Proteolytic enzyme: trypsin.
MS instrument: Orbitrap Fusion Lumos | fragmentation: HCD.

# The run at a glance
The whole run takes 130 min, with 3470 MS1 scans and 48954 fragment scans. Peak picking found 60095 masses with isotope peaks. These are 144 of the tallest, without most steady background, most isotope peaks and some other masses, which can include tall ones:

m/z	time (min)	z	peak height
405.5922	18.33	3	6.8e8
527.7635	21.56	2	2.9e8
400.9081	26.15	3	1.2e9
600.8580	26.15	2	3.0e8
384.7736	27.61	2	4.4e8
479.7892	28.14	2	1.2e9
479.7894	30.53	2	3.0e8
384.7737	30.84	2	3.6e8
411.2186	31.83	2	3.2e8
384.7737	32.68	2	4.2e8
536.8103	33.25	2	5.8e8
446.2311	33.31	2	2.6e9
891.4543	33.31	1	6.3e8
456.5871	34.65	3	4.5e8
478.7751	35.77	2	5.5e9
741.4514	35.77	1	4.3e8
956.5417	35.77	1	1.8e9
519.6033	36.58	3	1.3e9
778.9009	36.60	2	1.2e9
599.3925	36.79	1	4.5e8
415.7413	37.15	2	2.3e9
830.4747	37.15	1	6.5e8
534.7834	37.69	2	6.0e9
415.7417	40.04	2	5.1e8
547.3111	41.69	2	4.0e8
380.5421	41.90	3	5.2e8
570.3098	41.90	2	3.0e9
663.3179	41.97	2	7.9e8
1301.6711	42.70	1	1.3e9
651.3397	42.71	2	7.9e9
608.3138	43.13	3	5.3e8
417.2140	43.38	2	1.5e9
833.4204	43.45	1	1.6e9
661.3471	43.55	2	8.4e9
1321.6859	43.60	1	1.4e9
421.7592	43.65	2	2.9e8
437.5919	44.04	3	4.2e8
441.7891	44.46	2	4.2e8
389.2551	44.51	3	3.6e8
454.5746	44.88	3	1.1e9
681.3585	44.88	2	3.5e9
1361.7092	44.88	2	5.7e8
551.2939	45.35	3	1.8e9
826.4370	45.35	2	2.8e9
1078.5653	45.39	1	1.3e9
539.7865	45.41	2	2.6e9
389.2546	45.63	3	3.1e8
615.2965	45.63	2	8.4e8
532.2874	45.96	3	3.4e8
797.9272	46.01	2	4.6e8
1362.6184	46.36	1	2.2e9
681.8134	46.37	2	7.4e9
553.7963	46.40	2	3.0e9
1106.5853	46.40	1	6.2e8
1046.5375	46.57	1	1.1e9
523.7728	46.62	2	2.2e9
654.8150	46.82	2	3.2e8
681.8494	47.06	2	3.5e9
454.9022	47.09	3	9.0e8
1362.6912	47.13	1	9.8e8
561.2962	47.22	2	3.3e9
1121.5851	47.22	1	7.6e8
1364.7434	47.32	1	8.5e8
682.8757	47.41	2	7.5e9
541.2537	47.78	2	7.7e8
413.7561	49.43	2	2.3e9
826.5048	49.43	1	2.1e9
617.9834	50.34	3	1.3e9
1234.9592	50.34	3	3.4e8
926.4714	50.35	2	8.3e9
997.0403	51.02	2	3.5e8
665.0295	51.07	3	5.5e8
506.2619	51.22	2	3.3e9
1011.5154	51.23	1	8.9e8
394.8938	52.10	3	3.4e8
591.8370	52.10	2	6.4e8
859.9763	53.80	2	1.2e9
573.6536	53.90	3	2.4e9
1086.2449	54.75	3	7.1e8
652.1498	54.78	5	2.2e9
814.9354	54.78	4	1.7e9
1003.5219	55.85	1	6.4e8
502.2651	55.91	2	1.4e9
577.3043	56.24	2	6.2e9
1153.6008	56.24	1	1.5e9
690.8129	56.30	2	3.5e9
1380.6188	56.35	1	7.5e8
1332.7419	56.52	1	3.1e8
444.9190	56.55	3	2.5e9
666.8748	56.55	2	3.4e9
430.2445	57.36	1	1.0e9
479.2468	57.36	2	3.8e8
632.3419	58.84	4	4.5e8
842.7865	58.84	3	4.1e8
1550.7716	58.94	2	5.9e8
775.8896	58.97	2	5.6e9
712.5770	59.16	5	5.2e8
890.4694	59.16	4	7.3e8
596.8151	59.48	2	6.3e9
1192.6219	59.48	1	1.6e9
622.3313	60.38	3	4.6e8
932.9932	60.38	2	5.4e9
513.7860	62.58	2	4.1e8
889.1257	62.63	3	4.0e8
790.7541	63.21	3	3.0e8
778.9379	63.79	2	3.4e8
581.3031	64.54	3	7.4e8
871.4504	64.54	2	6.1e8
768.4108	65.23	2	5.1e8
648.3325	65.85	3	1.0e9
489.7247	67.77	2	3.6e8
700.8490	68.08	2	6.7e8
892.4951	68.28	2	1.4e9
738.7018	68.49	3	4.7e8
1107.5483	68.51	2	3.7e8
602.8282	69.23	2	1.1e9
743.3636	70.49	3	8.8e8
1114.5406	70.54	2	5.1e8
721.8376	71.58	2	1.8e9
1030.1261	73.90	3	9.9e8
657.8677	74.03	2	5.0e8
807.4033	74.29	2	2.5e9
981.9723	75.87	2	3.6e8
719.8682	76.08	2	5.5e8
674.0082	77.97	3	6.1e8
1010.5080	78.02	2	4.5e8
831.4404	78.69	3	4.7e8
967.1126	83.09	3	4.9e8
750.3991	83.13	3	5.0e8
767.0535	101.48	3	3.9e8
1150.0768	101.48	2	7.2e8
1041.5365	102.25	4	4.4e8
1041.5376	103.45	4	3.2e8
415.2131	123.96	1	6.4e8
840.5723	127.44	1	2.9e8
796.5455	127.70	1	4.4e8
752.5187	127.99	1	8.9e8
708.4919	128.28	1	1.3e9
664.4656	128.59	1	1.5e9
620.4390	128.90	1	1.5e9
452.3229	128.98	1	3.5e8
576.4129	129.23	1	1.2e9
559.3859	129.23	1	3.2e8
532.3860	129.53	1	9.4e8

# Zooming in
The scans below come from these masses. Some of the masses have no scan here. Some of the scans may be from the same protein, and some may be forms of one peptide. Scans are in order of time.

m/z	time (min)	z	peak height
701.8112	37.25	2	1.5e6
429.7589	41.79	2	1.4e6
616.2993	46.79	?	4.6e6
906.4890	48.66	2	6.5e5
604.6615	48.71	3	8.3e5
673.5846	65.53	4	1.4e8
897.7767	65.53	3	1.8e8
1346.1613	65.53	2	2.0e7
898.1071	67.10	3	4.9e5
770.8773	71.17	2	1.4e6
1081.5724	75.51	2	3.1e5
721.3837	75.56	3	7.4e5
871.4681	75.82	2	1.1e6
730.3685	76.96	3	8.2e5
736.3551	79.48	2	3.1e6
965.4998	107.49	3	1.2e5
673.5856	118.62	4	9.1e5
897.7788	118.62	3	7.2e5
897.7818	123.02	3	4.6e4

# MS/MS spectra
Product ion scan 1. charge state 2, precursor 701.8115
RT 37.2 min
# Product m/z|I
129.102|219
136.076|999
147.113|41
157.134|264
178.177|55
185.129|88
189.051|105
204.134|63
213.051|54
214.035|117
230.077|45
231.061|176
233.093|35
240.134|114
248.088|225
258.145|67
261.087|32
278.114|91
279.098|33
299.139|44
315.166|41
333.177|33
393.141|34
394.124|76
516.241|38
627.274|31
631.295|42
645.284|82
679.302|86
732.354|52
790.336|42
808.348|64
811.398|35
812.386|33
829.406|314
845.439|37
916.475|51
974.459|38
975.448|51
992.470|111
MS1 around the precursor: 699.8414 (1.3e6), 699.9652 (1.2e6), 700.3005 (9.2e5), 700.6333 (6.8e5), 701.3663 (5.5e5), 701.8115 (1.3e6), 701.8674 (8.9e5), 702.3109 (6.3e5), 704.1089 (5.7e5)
Likeliest peptide: AIEKGTNDYYND, 90%
Fragment matches: 136.076 is imm(Y); 157.134 is a2+; 185.129 is b2+; 230.077 is y2-H2O+; 231.061 is y2-NH3+; 240.134 is EK-H2O internal; 248.088 is y2+; 258.145 is EK internal; 278.114 is YN internal; 279.098 is DY internal; 315.166 is EKG internal; 393.141 is y3-H2O+; 394.124 is y3-NH3+; 811.398 is b8-H2O+; 812.386 is b8-NH3+; 829.406 is b8+; 974.459 is b9-H2O+; 975.448 is b9-NH3+; 992.470 is b9+

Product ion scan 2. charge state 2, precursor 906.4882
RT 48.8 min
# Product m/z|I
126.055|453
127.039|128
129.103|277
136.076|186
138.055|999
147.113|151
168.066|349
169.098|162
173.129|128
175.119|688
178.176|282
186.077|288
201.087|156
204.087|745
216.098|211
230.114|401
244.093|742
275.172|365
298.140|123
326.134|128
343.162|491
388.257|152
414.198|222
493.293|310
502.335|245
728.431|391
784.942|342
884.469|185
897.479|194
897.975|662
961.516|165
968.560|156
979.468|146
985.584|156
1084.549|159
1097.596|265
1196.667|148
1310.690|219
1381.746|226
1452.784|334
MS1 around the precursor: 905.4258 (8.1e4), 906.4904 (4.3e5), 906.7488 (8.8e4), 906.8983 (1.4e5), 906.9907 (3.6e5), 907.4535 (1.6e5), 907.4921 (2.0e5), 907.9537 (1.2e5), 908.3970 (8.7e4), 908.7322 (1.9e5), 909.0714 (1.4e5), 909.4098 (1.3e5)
Likeliest peptide: NEVAANVETRPELITR, 90%
Fragment matches: 175.119 is y1+; 216.098 is a2+; 244.093 is b2+; 326.134 is b3-NH3+; 343.162 is b3+; 414.198 is b4+; 493.293 is y8++; 502.335 is y4+; 728.431 is y6+; 784.942 is y14++; 897.479 is parent-H2O++; 897.975 is parent-NH3++; 968.560 is y8-NH3+; 985.584 is y8+; 1084.549 is b10+; 1097.596 is y9-NH3+; 1196.667 is y10-NH3+; 1381.746 is y12-NH3+; 1452.784 is y13-NH3+

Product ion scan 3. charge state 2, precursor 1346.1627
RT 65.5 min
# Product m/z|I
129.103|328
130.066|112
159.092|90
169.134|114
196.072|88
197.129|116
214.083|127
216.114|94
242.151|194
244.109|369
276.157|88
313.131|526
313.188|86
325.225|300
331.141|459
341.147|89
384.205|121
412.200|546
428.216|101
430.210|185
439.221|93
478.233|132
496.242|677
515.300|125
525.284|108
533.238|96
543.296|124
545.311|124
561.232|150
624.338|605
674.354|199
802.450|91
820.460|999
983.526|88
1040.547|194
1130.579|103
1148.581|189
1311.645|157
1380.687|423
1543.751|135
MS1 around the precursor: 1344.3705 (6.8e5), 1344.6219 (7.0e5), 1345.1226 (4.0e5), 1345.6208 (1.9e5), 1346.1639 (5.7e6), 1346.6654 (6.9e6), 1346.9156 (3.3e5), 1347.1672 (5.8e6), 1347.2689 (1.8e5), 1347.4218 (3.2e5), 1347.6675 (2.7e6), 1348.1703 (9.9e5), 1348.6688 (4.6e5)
Likeliest peptide: GWSVLQADKYYPNEGYPVKGYEK, 99%
Fragment matches: 129.103 is y1-H2O+; 159.092 is imm(W); 169.134 is PV-CO internal; 197.129 is PV internal; 216.114 is a2+; 242.151 is LQ internal; 244.109 is b2+; 276.157 is y2+; 313.131 is b3-H2O+; 313.188 is LQA internal; 325.225 is PVK internal; 331.141 is b3+; 341.147 is PNE internal; 412.200 is b4-H2O+; 428.216 is LQAD internal; 430.210 is b4+; 439.221 is y3+; 478.233 is y4-H2O+; 496.242 is y4+; 515.300 is a5+; 525.284 is b5-H2O+; 543.296 is b5+; 545.311 is PVKGY internal; 561.232 is PNEGY internal; 624.338 is y5+; 674.354 is PVKGYE internal; 802.450 is y7-H2O+; 820.460 is y7+; 983.526 is y8+; 1040.547 is y9+; 1148.581 is b10+; 1311.645 is b11+; 1380.687 is y12+; 1543.751 is y13+

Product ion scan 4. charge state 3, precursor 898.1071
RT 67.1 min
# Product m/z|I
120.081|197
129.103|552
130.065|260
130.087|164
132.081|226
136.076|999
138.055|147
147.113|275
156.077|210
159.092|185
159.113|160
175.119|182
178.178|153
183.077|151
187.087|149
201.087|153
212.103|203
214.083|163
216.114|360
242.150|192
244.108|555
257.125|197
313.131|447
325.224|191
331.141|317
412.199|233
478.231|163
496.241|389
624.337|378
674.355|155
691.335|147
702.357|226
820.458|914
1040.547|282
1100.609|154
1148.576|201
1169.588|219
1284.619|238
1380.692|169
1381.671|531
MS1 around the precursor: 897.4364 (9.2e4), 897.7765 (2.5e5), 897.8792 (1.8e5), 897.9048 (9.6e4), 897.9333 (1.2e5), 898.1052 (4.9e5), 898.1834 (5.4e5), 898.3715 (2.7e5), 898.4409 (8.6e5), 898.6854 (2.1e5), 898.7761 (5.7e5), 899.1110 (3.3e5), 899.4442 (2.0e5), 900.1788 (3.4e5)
Relative to scan 3, the neutral mass is about 0.99 Da heavier. Recurring here: scan 3's b2+, b3+, b10+, y4+, y5+, y7+ and y9+. Shifted by that mass: scan 3's y12+ to 1381.671.
Likeliest peptide: GWSVLQADKYYPN[Deamidated]EGYPVKGYEK, 99%
Fragment matches: 129.103 is y1-H2O+; 130.087 is y1-NH3+; 136.076 is imm(Y); 147.113 is y1+; 159.092 is imm(W); 216.114 is a2+; 242.150 is LQ internal; 244.108 is b2+; 313.131 is b3-H2O+; 325.224 is PVK internal; 331.141 is b3+; 412.199 is b4-H2O+; 478.231 is y4-H2O+; 496.241 is y4+; 624.337 is y5+; 674.355 is PVKGYE internal; 691.335 is y12++; 820.458 is y7+; 1040.547 is y9+; 1148.576 is b10+; 1169.588 is y10+; 1284.619 is y11+; 1381.671 is y12+

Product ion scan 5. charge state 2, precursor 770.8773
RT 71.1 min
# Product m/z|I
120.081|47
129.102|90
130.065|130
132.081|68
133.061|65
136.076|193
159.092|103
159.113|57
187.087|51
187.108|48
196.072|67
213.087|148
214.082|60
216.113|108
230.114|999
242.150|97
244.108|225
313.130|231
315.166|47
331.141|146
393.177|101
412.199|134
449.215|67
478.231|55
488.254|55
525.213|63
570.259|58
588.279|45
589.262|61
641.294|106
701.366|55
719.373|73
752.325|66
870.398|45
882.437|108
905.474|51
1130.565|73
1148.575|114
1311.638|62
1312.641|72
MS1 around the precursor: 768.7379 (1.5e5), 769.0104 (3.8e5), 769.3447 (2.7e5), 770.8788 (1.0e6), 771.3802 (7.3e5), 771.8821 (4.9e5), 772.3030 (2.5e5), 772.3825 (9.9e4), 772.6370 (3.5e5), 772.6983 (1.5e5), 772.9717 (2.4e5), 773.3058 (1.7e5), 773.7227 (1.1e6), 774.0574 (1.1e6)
Relative to scan 3, the neutral mass is about 1150.57 Da lighter. Shared peaks include scan 3's b2+, b3+, b10+ and b11+. Shifted by that mass: that scan's y12+ to 230.114 (y2+ here), y13+ to 393.177 (y3+ here).
Likeliest peptide: GWSVLQADKYYPN, 99%
Fragment matches: 133.061 is y1+; 136.076 is imm(Y); 159.092 is imm(W); 159.113 is SV-CO internal; 187.108 is SV internal; 213.087 is y2-NH3+; 216.113 is a2+; 230.114 is y2+; 242.150 is LQ internal; 244.108 is b2+; 313.130 is b3-H2O+; 315.166 is ADK internal; 331.141 is b3+; 393.177 is y3+; 412.199 is b4-H2O+; 478.231 is ADKY internal; 570.259 is DKYY internal; 870.398 is y7+; 1130.565 is b10-H2O+; 1148.575 is b10+; 1311.638 is b11+; 1312.641 is b11+ isotope

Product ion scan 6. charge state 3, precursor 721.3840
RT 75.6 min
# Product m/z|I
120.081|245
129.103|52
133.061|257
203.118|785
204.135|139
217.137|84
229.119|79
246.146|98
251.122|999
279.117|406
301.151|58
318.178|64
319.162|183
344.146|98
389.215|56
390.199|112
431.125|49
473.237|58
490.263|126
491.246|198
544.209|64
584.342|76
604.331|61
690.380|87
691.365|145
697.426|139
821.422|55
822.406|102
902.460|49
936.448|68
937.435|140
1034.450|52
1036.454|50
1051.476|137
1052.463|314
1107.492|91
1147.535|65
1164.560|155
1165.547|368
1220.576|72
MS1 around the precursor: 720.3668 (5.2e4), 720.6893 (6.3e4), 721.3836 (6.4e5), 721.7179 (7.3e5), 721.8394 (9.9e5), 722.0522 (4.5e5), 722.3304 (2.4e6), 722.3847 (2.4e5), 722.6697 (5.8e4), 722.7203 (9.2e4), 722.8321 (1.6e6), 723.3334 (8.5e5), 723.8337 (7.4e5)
Likeliest peptide: DKGIGLIPTVNSPGHMDAILN, 90%
Fragment matches: 133.061 is y1+; 229.119 is y2-NH3+; 246.146 is y2+; 301.151 is b3+; 584.342 is b6+; 697.426 is b7+; 902.460 is b18++

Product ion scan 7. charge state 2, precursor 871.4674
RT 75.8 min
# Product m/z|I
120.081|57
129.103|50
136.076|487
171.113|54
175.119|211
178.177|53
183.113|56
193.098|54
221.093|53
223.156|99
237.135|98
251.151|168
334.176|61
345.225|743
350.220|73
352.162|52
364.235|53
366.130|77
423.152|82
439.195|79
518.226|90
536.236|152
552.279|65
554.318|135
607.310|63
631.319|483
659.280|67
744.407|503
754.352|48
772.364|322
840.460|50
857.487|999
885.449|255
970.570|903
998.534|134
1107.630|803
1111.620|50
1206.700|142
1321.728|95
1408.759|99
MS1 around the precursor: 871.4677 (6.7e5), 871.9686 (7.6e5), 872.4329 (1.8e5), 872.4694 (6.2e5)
Likeliest peptide: LGYSDVHLLLGNDGLR, 99%
Fragment matches: 136.076 is imm(Y); 171.113 is b2+; 175.119 is y1+; 193.098 is GY-CO internal; 221.093 is GY internal; 223.156 is HL-CO internal; 237.135 is VH internal; 251.151 is HL internal; 334.176 is b3+; 345.225 is y3+; 350.220 is VHL internal; 352.162 is DVH internal; 364.235 is HLL internal; 366.130 is YSD internal; 423.152 is GYSD internal; 439.195 is SDVH internal; 518.226 is b5-H2O+; 536.236 is b5+; 554.318 is y10++; 631.319 is y6+; 744.407 is y7+; 754.352 is b7-H2O+; 772.364 is b7+; 840.460 is y8-NH3+; 857.487 is y8+; 885.449 is b8+; 970.570 is y9+; 998.534 is b9+; 1107.630 is y10+; 1111.620 is b10+; 1206.700 is y11+; 1321.728 is y12+; 1408.759 is y13+

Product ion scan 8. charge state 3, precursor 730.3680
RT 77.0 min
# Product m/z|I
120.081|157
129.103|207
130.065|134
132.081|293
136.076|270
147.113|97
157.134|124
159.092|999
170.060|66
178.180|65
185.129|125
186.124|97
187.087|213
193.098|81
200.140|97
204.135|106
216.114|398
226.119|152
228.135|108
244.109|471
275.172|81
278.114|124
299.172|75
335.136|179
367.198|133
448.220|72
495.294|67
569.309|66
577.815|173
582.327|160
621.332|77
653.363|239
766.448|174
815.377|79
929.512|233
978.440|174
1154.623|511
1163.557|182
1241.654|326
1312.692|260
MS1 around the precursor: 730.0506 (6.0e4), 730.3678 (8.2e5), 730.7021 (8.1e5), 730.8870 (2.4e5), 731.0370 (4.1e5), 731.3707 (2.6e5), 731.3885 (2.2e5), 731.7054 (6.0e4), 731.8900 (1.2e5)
Likeliest peptide: GWWGYNLASPQYLASKGYK, 98%
Fragment matches: 129.103 is y1-H2O+; 136.076 is imm(Y); 147.113 is y1+; 157.134 is LA-CO internal; 159.092 is imm(W); 185.129 is LA internal; 186.124 is KG internal; 200.140 is NL-CO internal; 216.114 is a2+; 226.119 is PQ internal; 228.135 is NL internal; 244.109 is b2+; 278.114 is YN internal; 299.172 is NLA internal; 335.136 is GYN internal; 367.198 is y3+; 448.220 is GYNL internal; 495.294 is y4+; 577.815 is y10++; 582.327 is y5+; 621.332 is y11++; 653.363 is y6+; 766.448 is y7+; 929.512 is y8+; 1154.623 is y10+; 1241.654 is y11+; 1312.692 is y12+

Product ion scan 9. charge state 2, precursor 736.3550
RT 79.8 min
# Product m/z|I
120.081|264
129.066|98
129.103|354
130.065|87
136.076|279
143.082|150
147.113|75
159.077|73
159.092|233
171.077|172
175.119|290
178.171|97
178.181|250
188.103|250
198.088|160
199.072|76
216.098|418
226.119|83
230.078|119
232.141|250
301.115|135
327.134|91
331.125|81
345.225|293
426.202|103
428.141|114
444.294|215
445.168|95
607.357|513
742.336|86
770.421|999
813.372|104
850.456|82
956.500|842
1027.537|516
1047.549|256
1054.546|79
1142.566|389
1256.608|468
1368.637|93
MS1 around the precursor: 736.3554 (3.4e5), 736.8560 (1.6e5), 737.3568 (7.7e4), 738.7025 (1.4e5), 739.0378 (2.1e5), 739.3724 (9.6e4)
Likeliest peptide: NTNDAWYYVLGR, 99%
Fragment matches: 136.076 is imm(Y); 159.092 is imm(W); 175.119 is y1+; 188.103 is a2+; 198.088 is b2-H2O+; 199.072 is b2-NH3+; 216.098 is b2+; 230.078 is ND internal; 232.141 is y2+; 301.115 is NDA internal; 327.134 is YY internal; 331.125 is TND internal; 345.225 is y3+; 426.202 is YYV internal; 428.141 is b4-NH3+; 444.294 is y4+; 445.168 is b4+; 607.357 is y5+; 770.421 is y6+; 956.500 is y7+; 1027.537 is y8+; 1142.566 is y9+; 1256.608 is y10+

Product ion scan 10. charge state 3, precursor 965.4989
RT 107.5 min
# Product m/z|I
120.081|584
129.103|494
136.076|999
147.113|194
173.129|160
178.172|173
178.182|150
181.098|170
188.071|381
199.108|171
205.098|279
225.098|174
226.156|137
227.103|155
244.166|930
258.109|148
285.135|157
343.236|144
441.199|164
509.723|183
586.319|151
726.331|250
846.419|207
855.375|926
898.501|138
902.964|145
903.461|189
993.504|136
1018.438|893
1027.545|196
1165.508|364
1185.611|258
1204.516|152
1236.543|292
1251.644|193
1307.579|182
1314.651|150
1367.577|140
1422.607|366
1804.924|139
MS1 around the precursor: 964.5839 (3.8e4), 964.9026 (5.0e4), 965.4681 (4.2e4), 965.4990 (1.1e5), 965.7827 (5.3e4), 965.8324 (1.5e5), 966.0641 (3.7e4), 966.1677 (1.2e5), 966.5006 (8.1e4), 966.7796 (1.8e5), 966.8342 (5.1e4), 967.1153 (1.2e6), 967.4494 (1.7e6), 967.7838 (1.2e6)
Likeliest peptide: TPFNQLASTKYPEVDLPTVGSMLSIW, 60%
Fragment matches: 120.081 is imm(F); 136.076 is imm(Y); 181.098 is b2-H2O+; 199.108 is b2+; 205.098 is y1+; 441.199 is PEVD internal; 846.419 is b15++; 902.964 is b16++; 903.461 is b16++ isotope; 993.504 is y9+; 1251.644 is b11+; 1804.924 is b16+

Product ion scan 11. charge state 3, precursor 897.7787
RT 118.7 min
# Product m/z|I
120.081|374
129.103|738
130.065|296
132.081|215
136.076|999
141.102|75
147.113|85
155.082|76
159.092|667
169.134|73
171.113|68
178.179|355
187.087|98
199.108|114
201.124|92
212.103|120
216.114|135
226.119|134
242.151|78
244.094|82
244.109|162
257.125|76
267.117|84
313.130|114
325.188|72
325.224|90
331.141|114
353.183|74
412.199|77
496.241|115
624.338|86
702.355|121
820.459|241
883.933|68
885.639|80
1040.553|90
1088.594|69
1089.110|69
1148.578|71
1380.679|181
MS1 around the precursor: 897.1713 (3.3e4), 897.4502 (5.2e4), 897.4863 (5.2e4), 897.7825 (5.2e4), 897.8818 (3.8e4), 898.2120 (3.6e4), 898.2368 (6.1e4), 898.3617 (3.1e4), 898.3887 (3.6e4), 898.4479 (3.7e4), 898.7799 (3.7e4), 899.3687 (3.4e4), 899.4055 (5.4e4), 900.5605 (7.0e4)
Same neutral mass as scan 3, at another charge, but 53 min later. Recurring here: scan 3's b2+, b3+, b10+, y4+, y5+, y7+, y9+ and y12+.
Likeliest peptide: GWSVLQADKYYPNEGYPVKGYEK, 90%
Fragment matches: 129.103 is y1-H2O+; 136.076 is imm(Y); 147.113 is y1+; 159.092 is imm(W); 212.103 is PN internal; 216.114 is a2+; 242.151 is LQ internal; 244.094 is NE internal; 244.109 is b2+; 313.130 is b3-H2O+; 325.224 is PVK internal; 331.141 is b3+; 412.199 is b4-H2O+; 496.241 is y4+; 624.338 is y5+; 820.459 is y7+; 1040.553 is y9+; 1148.578 is b10+; 1380.679 is y12+

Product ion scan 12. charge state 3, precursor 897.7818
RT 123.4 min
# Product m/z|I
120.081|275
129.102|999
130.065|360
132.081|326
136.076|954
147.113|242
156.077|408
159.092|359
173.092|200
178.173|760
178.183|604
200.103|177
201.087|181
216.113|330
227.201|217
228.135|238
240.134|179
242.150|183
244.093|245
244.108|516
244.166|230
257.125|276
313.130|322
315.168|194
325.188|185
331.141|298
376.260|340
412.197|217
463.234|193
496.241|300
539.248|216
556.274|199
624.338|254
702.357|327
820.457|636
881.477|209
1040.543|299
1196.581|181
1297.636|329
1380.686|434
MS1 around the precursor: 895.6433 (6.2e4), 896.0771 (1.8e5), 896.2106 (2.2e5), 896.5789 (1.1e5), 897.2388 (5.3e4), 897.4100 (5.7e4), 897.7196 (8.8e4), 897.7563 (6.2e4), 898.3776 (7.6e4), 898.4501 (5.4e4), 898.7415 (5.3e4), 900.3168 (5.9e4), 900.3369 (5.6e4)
The same precursor as scan 11, but 5 min later. Recurring here: scan 11's b2+, b3+, y1+, y4+, y5+, y7+, y9+ and y12+.
Likeliest peptide: GWSVLQADKYYPNEGYPVKGYEK, 90%
Fragment matches: 129.102 is y1-H2O+; 136.076 is imm(Y); 147.113 is y1+; 159.092 is imm(W); 200.103 is QA internal; 216.113 is a2+; 242.150 is LQ internal; 244.093 is NE internal; 244.108 is b2+; 313.130 is b3-H2O+; 315.168 is ADK internal; 331.141 is b3+; 412.197 is b4-H2O+; 496.241 is y4+; 624.338 is y5+; 820.457 is y7+; 1040.543 is y9+; 1380.686 is y12+

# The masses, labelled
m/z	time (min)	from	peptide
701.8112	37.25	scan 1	AIEKGTNDYYND
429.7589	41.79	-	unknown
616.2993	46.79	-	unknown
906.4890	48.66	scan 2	NEVAANVETRPELITR
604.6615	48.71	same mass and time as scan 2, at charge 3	NEVAANVETRPELITR
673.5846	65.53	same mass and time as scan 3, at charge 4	GWSVLQADKYYPNEGYPVKGYEK
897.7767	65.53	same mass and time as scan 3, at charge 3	GWSVLQADKYYPNEGYPVKGYEK
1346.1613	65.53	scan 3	GWSVLQADKYYPNEGYPVKGYEK
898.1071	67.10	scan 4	GWSVLQADKYYPN[Deamidated]EGYPVKGYEK
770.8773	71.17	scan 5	GWSVLQADKYYPN
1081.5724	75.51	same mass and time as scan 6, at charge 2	DKGIGLIPTVNSPGHMDAILN
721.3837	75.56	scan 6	DKGIGLIPTVNSPGHMDAILN
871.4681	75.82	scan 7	LGYSDVHLLLGNDGLR
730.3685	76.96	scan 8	GWWGYNLASPQYLASKGYK
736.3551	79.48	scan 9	NTNDAWYYVLGR
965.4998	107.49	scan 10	TPFNQLASTKYPEVDLPTVGSMLSIW (uncertain)
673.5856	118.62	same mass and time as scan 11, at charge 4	GWSVLQADKYYPNEGYPVKGYEK
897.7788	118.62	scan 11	GWSVLQADKYYPNEGYPVKGYEK
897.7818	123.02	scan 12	GWSVLQADKYYPNEGYPVKGYEK